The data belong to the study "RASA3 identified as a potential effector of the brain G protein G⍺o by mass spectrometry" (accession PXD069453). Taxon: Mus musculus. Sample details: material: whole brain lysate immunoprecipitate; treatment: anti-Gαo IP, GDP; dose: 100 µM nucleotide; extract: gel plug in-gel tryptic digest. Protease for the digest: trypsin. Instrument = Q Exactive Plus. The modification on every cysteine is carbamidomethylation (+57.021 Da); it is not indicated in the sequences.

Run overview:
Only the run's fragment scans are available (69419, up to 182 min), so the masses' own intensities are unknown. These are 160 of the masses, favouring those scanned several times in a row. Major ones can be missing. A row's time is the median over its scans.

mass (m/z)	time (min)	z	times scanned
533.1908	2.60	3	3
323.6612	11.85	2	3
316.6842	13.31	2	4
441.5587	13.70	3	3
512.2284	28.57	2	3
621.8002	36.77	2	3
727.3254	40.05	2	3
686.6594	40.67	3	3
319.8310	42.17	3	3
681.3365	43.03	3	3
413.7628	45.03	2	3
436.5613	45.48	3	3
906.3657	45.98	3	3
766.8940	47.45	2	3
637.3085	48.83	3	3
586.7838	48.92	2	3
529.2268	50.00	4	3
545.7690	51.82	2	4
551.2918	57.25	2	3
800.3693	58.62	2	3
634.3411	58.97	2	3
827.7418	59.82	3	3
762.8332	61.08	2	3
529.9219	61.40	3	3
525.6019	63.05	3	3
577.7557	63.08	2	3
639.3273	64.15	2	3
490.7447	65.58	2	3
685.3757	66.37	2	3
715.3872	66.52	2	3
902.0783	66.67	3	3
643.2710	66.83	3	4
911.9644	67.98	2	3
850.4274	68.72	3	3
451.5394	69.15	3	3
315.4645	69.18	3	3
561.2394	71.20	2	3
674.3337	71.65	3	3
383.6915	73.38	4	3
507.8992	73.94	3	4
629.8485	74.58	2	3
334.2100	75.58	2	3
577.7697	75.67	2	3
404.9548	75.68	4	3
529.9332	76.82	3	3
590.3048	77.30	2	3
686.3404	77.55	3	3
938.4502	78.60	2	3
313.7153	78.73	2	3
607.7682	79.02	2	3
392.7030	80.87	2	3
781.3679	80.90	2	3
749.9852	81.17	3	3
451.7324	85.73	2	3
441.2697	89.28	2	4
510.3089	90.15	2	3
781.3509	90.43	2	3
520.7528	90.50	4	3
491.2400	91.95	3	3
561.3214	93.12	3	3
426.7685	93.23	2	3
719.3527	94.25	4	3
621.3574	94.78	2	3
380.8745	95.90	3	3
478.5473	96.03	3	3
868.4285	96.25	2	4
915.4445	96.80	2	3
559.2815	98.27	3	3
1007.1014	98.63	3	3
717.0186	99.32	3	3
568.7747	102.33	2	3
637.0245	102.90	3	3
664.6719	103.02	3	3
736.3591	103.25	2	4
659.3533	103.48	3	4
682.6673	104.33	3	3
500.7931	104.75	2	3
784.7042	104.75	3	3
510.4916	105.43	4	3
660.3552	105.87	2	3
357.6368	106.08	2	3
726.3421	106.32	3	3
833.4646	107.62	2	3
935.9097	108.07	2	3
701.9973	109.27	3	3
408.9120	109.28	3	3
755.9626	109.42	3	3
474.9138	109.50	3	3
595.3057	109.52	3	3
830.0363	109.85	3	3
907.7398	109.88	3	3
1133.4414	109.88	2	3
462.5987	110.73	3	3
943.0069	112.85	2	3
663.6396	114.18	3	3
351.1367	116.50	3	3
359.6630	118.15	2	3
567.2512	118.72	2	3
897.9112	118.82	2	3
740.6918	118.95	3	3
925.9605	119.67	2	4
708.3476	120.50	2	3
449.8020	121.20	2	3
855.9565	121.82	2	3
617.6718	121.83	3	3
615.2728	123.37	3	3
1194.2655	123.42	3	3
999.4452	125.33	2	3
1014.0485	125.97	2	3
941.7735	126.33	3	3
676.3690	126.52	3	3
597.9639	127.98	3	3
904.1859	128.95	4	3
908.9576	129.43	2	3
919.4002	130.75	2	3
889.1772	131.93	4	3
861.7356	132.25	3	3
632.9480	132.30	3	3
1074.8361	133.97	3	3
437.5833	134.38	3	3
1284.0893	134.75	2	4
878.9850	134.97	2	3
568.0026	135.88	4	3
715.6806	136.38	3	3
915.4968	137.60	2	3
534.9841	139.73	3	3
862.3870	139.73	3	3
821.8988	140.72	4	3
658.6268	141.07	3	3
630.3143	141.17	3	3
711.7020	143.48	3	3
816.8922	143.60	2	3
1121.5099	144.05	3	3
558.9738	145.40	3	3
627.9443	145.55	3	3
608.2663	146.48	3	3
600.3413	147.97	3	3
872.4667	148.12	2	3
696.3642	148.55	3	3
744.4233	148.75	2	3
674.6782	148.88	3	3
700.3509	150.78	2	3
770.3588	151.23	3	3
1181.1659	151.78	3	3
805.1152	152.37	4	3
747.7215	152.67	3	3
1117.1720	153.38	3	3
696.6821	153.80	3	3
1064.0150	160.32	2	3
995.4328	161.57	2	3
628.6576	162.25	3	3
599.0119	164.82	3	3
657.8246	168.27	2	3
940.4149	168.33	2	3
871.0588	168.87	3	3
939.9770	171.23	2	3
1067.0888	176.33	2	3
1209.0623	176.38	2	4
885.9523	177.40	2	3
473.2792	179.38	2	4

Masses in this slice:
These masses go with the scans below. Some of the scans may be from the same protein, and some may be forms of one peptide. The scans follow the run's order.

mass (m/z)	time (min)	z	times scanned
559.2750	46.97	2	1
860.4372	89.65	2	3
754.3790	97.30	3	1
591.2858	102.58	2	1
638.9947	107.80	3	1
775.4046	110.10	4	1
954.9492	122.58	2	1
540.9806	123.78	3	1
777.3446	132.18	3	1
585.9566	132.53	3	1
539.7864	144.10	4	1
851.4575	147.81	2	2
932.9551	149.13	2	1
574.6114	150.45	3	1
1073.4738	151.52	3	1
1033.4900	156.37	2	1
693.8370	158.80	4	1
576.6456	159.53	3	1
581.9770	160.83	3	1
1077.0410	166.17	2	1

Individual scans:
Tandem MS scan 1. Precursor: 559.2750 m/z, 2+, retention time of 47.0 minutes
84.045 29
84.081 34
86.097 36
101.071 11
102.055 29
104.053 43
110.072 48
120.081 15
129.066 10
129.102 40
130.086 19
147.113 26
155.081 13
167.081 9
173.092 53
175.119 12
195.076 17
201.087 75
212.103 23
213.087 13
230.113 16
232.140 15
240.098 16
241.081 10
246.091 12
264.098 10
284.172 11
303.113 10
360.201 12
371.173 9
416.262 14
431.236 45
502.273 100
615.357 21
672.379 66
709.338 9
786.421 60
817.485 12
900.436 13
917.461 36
Matched peaks: 175.12 y1; 232.14 y2; 360.20 y3; 431.24 y4; 502.27 y5; 615.36 y6; 672.38 y7; 786.42 y8; 917.46 y9; 201.09 b2; 900.44 y9-NH3; 173.09 a2; 246.09 int MN; 303.11 int MNG; 84.05 imm E-H2O; 86.10 imm L/I; 101.07 imm Q; 102.06 imm E; 104.05 imm M
Candidate: AEMNGLAAQGR
Confidence in the match: firm
Next best: -
From: Fructose-bisphosphate aldolase C (Aldoc, P05063)

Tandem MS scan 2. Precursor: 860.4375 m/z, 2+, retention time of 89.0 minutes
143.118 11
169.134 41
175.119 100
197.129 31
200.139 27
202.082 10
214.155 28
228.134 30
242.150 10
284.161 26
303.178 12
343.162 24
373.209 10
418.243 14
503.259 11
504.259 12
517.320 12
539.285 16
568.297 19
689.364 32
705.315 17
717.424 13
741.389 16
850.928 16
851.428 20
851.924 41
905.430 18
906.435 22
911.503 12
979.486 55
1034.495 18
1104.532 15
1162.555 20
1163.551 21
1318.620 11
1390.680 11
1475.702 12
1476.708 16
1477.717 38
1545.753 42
Matched peaks: 175.12 y1; 979.49 y8; 568.30 y9^2; 689.36 y11^2; 228.13 b2; 343.16 b3; 741.39 b6; 1545.75 b13; 1475.70 y12-NH3; 200.14 a2; 851.43 prec-H2O^2; 851.92 prec-NH3^2; 1476.71 y12-NH3 M+1
Candidate: NLDIERPTYTNLN(deam)R
Confidence in the match: fair
Next best: NLDIERPTYTN(deam)LNR (speculative)
The site of the modification is ambiguous.
From: Tubulin alpha-1A chain (Tuba1a, P68369) (or a close relative), if the peptide is right

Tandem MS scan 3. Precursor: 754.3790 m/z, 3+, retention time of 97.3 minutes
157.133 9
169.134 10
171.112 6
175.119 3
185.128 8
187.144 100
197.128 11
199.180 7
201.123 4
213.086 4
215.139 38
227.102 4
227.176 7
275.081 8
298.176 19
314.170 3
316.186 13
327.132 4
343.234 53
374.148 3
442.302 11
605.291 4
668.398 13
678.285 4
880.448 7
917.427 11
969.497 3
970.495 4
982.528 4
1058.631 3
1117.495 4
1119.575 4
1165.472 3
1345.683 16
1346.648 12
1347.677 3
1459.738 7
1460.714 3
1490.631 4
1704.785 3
Matched peaks: 343.23 y3; 442.30 y4; 668.40 y6; 982.53 y9; 1119.58 y10; 1345.68 y12; 215.14 b2; 316.19 b3; 197.13 b2-H2O; 298.18 b3-H2O; 187.14 a2; 227.10 int PE; 275.08 int NC; 374.15 int NCV; 678.29 int PEHENA
Candidate: TLTLNCVNPEHENAPEVPVK
Confidence in the match: good
Next best: -
From: Plexin-A1 (Plxna1, P70206)

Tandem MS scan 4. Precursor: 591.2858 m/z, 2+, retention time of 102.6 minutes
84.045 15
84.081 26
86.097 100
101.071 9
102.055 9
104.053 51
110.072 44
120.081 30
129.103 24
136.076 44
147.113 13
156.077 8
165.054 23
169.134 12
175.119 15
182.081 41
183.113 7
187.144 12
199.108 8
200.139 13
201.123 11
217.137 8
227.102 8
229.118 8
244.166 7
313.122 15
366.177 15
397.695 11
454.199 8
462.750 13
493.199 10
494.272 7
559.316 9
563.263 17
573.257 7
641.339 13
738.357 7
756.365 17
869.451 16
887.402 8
Matched peaks: 182.08 y1; 313.12 y2; 229.12 b2; 366.18 b3; 494.27 b4; 641.34 b5; 756.37 b6; 869.45 b7; 738.36 b6-H2O; 201.12 a2; 84.08 imm K-NH3; 86.10 imm L/I; 104.05 imm M; 110.07 imm H; 120.08 imm F; 136.08 imm Y
Candidate: LDHKFDLMY
Confidence in the match: firm
Next best: -
From: Tubulin alpha-1A chain (Tuba1a, P68369) (or a close relative)

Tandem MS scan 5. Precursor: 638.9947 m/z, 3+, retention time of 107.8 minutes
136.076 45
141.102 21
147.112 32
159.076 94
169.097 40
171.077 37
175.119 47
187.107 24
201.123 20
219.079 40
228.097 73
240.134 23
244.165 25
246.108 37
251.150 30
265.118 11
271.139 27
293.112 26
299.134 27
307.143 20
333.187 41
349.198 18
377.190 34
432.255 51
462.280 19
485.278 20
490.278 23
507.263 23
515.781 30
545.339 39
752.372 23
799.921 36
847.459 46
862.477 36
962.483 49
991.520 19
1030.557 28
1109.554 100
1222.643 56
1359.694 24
Matched peaks: 175.12 y1; 333.19 y3; 432.26 y4; 545.34 y5; 847.46 y8; 962.48 y9; 1109.55 y10; 1222.64 y11; 1359.69 y12; 799.92 y15^2; 159.08 b2; 246.11 b3; 228.10 b3-H2O; 299.13 b4-H2O; 141.10 int AP-CO; 169.10 int AP; 187.11 int VS; 240.13 int APA; 251.15 int HL; 377.19 int PAAH; 490.28 int PAAHL
Candidate: SASAPAAHLFDSSQLVSAR
Confidence in the match: firm
Next best: -
From: Junction-mediating and -regulatory protein (Jmy, Q9QXM1)

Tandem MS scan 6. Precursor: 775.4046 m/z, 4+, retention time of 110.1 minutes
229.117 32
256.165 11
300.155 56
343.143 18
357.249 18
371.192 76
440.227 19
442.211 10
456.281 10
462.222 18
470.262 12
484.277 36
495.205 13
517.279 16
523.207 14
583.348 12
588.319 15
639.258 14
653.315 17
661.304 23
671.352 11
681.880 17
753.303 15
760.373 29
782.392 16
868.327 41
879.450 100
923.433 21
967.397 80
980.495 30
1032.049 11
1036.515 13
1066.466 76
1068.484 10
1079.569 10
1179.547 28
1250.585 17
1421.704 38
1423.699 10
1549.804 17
Matched peaks: 357.25 y3; 517.28 y4; 588.32 y5; 782.39 y7; 879.45 y8; 440.23 y8^2; 980.50 y9; 1079.57 y10; 1421.70 y13; 1032.05 y19^2; 661.30 b6; 760.37 b7; 923.43 b8; 462.22 b8^2; 1036.52 b9; 1549.80 b14; 653.32 b12-H2O^2; 300.16 int LEG; 343.14 int PNM; 442.21 int PNMV; 523.21 int PGHAC
Candidate: ALSDHHVYLEGTLLKPNMVTPGHACPIK
Confidence in the match: good
Next best: -
From: Fructose-bisphosphate aldolase C (Aldoc, P05063)

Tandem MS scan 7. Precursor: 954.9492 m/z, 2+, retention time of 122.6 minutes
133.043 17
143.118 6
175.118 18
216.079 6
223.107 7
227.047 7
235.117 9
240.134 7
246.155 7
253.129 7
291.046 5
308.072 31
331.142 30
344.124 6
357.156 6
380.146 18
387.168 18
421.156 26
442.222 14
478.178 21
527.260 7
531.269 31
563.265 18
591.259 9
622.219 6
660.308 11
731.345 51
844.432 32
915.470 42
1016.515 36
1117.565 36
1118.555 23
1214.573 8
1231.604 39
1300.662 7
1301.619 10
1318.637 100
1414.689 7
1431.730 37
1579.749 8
Matched peaks: no ion series assigned
Candidate: unidentified

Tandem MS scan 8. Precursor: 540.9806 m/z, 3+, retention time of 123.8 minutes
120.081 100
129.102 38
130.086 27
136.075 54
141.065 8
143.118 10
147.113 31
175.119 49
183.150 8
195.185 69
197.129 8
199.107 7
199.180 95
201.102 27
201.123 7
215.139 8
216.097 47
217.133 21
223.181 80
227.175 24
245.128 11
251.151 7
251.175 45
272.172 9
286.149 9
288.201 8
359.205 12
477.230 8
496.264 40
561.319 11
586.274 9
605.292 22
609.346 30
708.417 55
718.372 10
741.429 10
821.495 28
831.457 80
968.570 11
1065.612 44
Matched peaks: 175.12 y1; 272.17 y2; 359.21 y3; 496.26 y4; 609.35 y5; 708.42 y6; 821.50 y7; 968.57 y8; 1065.61 y9; 227.18 b2; 199.18 a2; 201.12 int LS; 216.10 int SQ; 217.13 int PF-CO; 245.13 int PF; 251.15 int LH; 120.08 imm F
Candidate: LLSQNPFIVLHSPR
Confidence in the match: firm
Next best: -
From: Transcription termination factor 2, mitochondrial (Mterf2, Q8BKY8)

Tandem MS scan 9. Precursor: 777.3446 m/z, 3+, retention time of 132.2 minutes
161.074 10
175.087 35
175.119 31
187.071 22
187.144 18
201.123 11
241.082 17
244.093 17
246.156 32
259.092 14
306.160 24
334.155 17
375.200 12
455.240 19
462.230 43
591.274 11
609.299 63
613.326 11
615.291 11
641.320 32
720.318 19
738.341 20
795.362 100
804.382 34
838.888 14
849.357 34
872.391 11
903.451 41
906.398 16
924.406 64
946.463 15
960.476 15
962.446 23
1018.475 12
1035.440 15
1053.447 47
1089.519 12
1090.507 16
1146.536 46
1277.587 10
Matched peaks: 175.12 y1; 246.16 y2; 375.20 y3; 462.23 y4; 609.30 y5; 738.34 y6; 795.36 y7; 924.41 y8; 1053.45 y9; 455.24 b4; 641.32 b5; 804.38 b6; 903.45 b7; 960.48 b8; 1089.52 b9; 1146.54 b10; 1277.59 b11; 906.40 y8-H2O; 1035.44 y9-H2O; 613.33 a5; 187.07 int GE; 241.08 int EE-H2O; 244.09 int GEG; 259.09 int EE
Candidate: AFVHWYVGEGMEEGEFSEAR
Confidence in the match: firm
Next best: -
From: Tubulin alpha-1A chain (Tuba1a, P68369) (or a close relative)

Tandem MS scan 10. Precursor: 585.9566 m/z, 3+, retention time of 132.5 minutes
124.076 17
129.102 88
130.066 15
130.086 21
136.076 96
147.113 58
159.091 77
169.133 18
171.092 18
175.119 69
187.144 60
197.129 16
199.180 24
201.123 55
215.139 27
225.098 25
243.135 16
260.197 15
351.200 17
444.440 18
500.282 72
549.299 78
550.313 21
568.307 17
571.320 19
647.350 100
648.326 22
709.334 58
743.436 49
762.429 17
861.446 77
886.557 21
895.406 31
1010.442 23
Matched peaks: 147.11 y1; 351.20 y3; 549.30 y5; 709.33 y6; 895.41 y7; 1010.44 y8; 500.28 b4; 647.35 b5; 861.45 b7; 129.10 y1-H2O; 130.09 y1-NH3; 187.14 int TI-CO; 197.13 int TI-H2O; 215.14 int TI; 243.14 int IQ(deam); 159.09 imm W
Candidate: RTIQ(deam)FVDWCPTGFK
Confidence in the match: good
Next best: -
From: Tubulin alpha-1A chain (Tuba1a, P68369) (or a close relative)

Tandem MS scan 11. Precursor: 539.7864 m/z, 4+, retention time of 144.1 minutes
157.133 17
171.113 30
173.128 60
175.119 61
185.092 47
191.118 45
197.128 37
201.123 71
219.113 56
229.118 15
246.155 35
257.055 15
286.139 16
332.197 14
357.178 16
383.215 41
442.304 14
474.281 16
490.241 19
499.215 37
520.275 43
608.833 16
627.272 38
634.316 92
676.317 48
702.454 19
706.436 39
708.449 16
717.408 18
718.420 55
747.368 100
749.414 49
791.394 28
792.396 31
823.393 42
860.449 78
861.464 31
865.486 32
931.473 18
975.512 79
Matched peaks: 175.12 y1; 246.16 y2; 383.22 y3; 520.28 y4; 634.32 y5; 975.51 y8; 608.83 y11^2; 627.27 b7; 823.39 b9-H2O; 286.14 int AVD; 357.18 int QDL; 499.22 int PSAQD
Candidate: AGPSAQDLTVAAVDLLNHHAR
Confidence in the match: good
Next best: -
From: Transforming growth factor-beta receptor-associated protein 1 (Tgfbrap1, Q3UR70)

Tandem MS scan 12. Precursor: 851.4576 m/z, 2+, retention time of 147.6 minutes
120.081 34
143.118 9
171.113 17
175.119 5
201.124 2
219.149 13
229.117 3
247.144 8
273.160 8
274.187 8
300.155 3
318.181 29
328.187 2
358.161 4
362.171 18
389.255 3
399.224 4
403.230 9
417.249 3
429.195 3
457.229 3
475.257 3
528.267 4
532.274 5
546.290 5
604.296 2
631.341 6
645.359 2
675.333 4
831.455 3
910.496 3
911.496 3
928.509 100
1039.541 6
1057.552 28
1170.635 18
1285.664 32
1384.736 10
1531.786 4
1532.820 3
Matched peaks: 175.12 y1; 274.19 y2; 403.23 y3; 631.34 y5; 831.46 y7; 928.51 y8; 1057.55 y9; 1170.64 y10; 1285.66 y11; 1384.74 y12; 1531.79 y13; 171.11 b2; 318.18 b3; 417.25 b4; 532.27 b5; 645.36 b6; 910.50 y8-H2O; 1039.54 y9-H2O; 143.12 a2; 389.26 a4; 201.12 int TV; 219.15 int VF-CO; 229.12 int DL; 247.14 int VF; 328.19 int VDL; 358.16 int DLE; 362.17 int FVD; 457.23 int VDLE; 475.26 int FVDL; 120.08 imm F; 911.50 y8-H2O M+1
Candidate: AVFVDLEPTVIDEVR
Confidence in the match: firm
Next best: -
From: Tubulin alpha-1A chain (Tuba1a, P68369) (or a close relative)

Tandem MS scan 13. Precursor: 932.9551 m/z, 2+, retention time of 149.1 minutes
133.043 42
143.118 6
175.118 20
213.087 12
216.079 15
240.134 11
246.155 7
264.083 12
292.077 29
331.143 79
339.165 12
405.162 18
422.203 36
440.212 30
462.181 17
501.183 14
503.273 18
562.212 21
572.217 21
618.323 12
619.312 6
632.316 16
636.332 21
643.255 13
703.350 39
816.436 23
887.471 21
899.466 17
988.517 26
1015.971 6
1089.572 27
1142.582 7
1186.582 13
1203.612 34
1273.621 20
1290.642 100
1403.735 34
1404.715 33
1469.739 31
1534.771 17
Matched peaks: 175.12 y1; 246.16 y2; 503.27 y4; 632.32 y5; 703.35 y6; 816.44 y7; 887.47 y8; 988.52 y9; 1089.57 y10; 1203.61 y11; 1290.64 y12; 1403.74 y13; 1534.77 y14; 331.14 b3; 462.18 b4; 1186.58 y11-NH3; 1273.62 y12-NH3; 143.12 a2; 264.08 int CM-CO; 292.08 int CM; 405.16 int CML; 133.04 imm C(cam)
Candidate: AVCMLSNTTAIAEAWAR
Confidence in the match: firm
Next best: -
From: Tubulin alpha-1A chain (Tuba1a, P68369) (or a close relative)

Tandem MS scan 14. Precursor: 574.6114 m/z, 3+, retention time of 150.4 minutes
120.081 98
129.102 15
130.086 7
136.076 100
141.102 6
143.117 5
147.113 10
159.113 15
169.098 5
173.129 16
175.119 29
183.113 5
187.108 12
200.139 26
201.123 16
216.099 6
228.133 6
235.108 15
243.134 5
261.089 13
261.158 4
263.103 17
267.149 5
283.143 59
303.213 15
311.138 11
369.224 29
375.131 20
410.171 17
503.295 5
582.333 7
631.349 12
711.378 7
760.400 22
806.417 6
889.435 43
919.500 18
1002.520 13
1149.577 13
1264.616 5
Matched peaks: 175.12 y1; 303.21 y2; 503.30 y4; 631.35 y5; 760.40 y6; 889.44 y7; 1002.52 y8; 1149.58 y9; 1264.62 y10; 311.14 b2; 283.14 a2; 235.11 int FD-CO; 243.13 int LE; 261.16 int FL; 263.10 int FD; 410.17 int FFD; 120.08 imm F; 136.08 imm Y
Candidate: YFFDFLEEQAEKR
Confidence in the match: firm
Next best: -
From: Plexin-D1 (Plxnd1, Q3UH93)

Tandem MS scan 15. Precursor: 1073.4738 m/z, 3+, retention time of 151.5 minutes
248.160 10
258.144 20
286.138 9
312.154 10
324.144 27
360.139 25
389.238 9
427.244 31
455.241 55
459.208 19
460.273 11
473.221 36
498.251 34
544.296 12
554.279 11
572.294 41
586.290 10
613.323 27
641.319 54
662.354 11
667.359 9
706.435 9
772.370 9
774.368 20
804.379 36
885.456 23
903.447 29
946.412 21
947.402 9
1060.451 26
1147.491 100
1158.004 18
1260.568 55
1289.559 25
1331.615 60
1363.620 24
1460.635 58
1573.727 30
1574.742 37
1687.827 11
Matched peaks: 389.24 y3; 460.27 y4; 662.35 y6; 1158.00 y21^2; 1573.73 y27^2; 455.24 b4; 641.32 b5; 804.38 b6; 903.45 b7; 258.14 y2-H2O; 1331.62 y12-H2O; 312.15 b5-H2O^2; 885.46 b7-H2O; 1147.49 b20-H2O^2; 427.24 a4; 613.32 a5; 286.14 int VGE; 324.14 int HW
Candidate: AFVHWYVGEGMEEGEFSEAREDMAALEK picked at isotope +1
Confidence in the match: speculative
Next best: -
From: Tubulin alpha-1A chain (Tuba1a, P68369) (or a close relative), if the peptide is right

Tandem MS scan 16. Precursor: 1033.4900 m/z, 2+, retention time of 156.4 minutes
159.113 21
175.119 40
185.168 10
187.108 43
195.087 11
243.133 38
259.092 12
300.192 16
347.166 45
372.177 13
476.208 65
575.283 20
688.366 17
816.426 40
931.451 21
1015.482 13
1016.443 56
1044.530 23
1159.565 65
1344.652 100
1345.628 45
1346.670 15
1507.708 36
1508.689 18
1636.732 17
Matched peaks: 175.12 y1; 347.17 y3; 476.21 y4; 575.28 y5; 688.37 y6; 816.43 y7; 931.45 y8; 1044.53 y9; 1159.57 y10; 1344.65 y12; 1507.71 y13; 1636.73 y14; 187.11 b2; 300.19 b3; 159.11 a2; 243.13 int LE; 259.09 int EE; 372.18 int LEE
Candidate: SVLEEYGQDLDQLVEGDR picked at isotope +1
Confidence in the match: firm
Next best: -
From: Neuralized-like protein 4 (Neurl4, Q5NCX5)

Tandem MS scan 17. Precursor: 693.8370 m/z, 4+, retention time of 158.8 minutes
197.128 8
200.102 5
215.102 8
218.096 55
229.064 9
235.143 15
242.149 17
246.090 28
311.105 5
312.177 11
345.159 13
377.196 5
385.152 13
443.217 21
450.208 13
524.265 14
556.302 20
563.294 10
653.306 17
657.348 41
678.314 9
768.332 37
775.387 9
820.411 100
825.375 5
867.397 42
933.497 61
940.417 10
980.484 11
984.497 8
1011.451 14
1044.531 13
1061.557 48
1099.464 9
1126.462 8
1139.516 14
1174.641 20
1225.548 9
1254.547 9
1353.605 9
Matched peaks: 312.18 y2; 443.22 y3; 556.30 y4; 657.35 y5; 820.41 y6; 933.50 y7; 1061.56 y8; 1174.64 y9; 246.09 b2; 345.16 b3; 1044.53 y8-NH3; 229.06 b2-NH3; 218.10 a2; 200.10 int AQ; 215.10 int VD; 242.15 int QL; 450.21 int PSQH; 563.29 int PSQHI
Candidate: NMVDPSQHIFDDAQLQIYTLMHR
Confidence in the match: good
Next best: -
From: Regulator of G-protein signaling 20 (Rgs20, Q9QZB1)
Probably co-isolated: VYYDETAQEIVDEFAMR, charge 3, m/z 693.65; its peaks: 377.20 y3; 524.27 y4; 653.31 y5; 768.33 y6; 867.40 y7; 980.48 y8

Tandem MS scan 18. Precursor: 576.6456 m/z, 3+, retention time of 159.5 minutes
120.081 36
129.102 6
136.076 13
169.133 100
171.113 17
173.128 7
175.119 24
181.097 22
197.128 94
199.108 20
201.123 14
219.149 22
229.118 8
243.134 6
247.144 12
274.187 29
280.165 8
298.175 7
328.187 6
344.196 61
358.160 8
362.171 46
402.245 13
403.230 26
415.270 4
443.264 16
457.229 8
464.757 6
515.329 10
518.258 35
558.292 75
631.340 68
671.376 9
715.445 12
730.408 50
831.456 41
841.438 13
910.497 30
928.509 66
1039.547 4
Relative to scan 12, this peptide measures about 26.01 Da heavier. Recurring here: scan 12's y1, y2, y3, y5, y7 and y8. Moved by the same mass: scan 12's b2 to 197.13, b3 to 344.20, b4 to 443.26, b5 to 558.29, b6 to 671.38.
Matched peaks: 175.12 y1; 274.19 y2; 403.23 y3; 518.26 y4; 631.34 y5; 730.41 y6; 831.46 y7; 928.51 y8; 464.76 y8^2; 197.13 b2; 344.20 b3; 443.26 b4; 558.29 b5; 671.38 b6; 910.50 y8-H2O; 1039.55 y9-H2O; 169.13 a2; 415.27 a4; 171.11 int PT-CO; 173.13 int TV-CO; 181.10 int PT-H2O; 199.11 int PT; 201.12 int TV; 219.15 int VF-CO; 229.12 int DL; 243.13 int LE; 247.14 int VF; 280.17 int PTV-H2O; 298.18 int PTV; 328.19 int VDL; 358.16 int DLE; 362.17 int FVD; 457.23 int VDLE; 120.08 imm F
Candidate: (+26)-AVFVDLEPTVIDEVR
Confidence in the match: good
Next best: -
From: Tubulin alpha-1A chain (Tuba1a, P68369) (or a close relative)

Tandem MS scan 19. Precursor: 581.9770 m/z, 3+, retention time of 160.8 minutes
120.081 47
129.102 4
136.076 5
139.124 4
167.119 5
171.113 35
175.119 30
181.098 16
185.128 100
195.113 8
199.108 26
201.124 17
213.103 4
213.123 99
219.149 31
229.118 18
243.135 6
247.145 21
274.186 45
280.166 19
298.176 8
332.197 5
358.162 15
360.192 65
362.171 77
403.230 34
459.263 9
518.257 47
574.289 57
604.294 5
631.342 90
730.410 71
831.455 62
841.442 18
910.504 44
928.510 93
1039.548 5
Relative to scan 12, this peptide measures about 42.01 Da heavier. Recurring here: scan 12's y1, y2, y3, y5, y7 and y8. Shifted by that mass: scan 12's b2 to 213.12, b3 to 360.19, b4 to 459.26, b5 to 574.29.
Matched peaks: 175.12 y1; 274.19 y2; 403.23 y3; 518.26 y4; 631.34 y5; 730.41 y6; 831.46 y7; 928.51 y8; 213.12 b2; 360.19 b3; 459.26 b4; 574.29 b5; 910.50 y8-H2O; 1039.55 y9-H2O; 195.11 b2-H2O; 185.13 a2; 332.20 a3; 171.11 int PT-CO; 181.10 int PT-H2O; 199.11 int PT; 201.12 int TV; 219.15 int VF-CO; 229.12 int DL; 243.14 int LE; 247.15 int VF; 280.17 int PTV-H2O; 298.18 int PTV; 358.16 int DLE; 362.17 int FVD; 120.08 imm F
Candidate: (ac)-AVFVDLEPTVIDEVR
Confidence in the match: good
Next best: -
From: Tubulin alpha-1A chain (Tuba1a, P68369) (or a close relative)

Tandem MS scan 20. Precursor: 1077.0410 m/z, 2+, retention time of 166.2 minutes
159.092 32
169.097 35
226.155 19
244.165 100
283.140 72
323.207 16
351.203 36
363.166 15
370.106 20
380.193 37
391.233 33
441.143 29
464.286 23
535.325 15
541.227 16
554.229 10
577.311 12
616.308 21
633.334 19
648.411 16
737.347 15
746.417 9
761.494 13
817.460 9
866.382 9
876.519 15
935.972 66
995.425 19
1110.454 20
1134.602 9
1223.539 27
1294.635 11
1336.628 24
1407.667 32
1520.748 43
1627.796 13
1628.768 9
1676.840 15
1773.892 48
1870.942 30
Matched peaks: 244.17 y2; 391.23 y3; 577.31 y4; 737.35 y5; 866.38 y6; 995.43 y7; 1110.45 y8; 1223.54 y9; 1336.63 y10; 1407.67 y11; 1520.75 y12; 1676.84 y14; 1773.89 y15; 1870.94 y16; 935.97 y16^2; 169.10 b2; 283.14 b3; 380.19 b4; 633.33 b7; 746.42 b8; 817.46 b9; 226.16 y2-H2O; 363.17 b4-NH3; 616.31 b7-NH3; 351.20 int PPGV; 464.29 int PPGVL; 535.33 int PPGVLA; 159.09 imm W
Candidate: PANPPGVLALLDEECWFPK
Confidence in the match: good
Next best: -

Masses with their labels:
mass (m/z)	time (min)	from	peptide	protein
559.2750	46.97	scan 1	AEMNGLAAQGR	Aldoc
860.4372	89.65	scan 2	NLDIERPTYTNLN(deam)R (uncertain)	Tuba1a (or a close relative), if the peptide is right
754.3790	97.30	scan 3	TLTLNCVNPEHENAPEVPVK	Plxna1
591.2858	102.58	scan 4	LDHKFDLMY	Tuba1a (or a close relative)
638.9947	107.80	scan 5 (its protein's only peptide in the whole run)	SASAPAAHLFDSSQLVSAR	Jmy (rests on one peptide)
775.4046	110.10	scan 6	ALSDHHVYLEGTLLKPNMVTPGHACPIK	Aldoc
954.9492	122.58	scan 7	unknown	-
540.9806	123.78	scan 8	LLSQNPFIVLHSPR	Mterf2
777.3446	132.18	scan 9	AFVHWYVGEGMEEGEFSEAR	Tuba1a (or a close relative)
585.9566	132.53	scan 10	RTIQ(deam)FVDWCPTGFK	Tuba1a (or a close relative)
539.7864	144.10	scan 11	AGPSAQDLTVAAVDLLNHHAR	Tgfbrap1
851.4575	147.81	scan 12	AVFVDLEPTVIDEVR	Tuba1a (or a close relative)
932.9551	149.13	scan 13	AVCMLSNTTAIAEAWAR	Tuba1a (or a close relative)
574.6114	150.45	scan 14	YFFDFLEEQAEKR	Plxnd1
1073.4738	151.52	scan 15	AFVHWYVGEGMEEGEFSEAREDMAALEK picked at isotope +1 (only a guess)	Tuba1a (or a close relative), if the peptide is right
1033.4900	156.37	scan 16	SVLEEYGQDLDQLVEGDR picked at isotope +1	Neurl4
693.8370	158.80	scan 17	NMVDPSQHIFDDAQLQIYTLMHR	Rgs20
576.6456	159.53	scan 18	(+26)-AVFVDLEPTVIDEVR	Tuba1a (or a close relative)
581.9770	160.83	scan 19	(ac)-AVFVDLEPTVIDEVR	Tuba1a (or a close relative)
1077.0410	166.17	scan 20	PANPPGVLALLDEECWFPK	-

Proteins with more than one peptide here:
- Scans 1 and 6: 2 peptides of Fructose-bisphosphate aldolase C (Aldoc, P05063). These scans cover residues 216-243 and 332-342 of its 363 residues.
- Scans 4, 9, 10, 12, 13, 18 and 19: 5 peptides of Tubulin alpha-1A chain (Tuba1a, P68369). These scans cover residues 65-79, 339-352, 374-399 and 403-422 of its 451 residues. Each could also come from a close relative. Scans 2 and 15 may belong here too.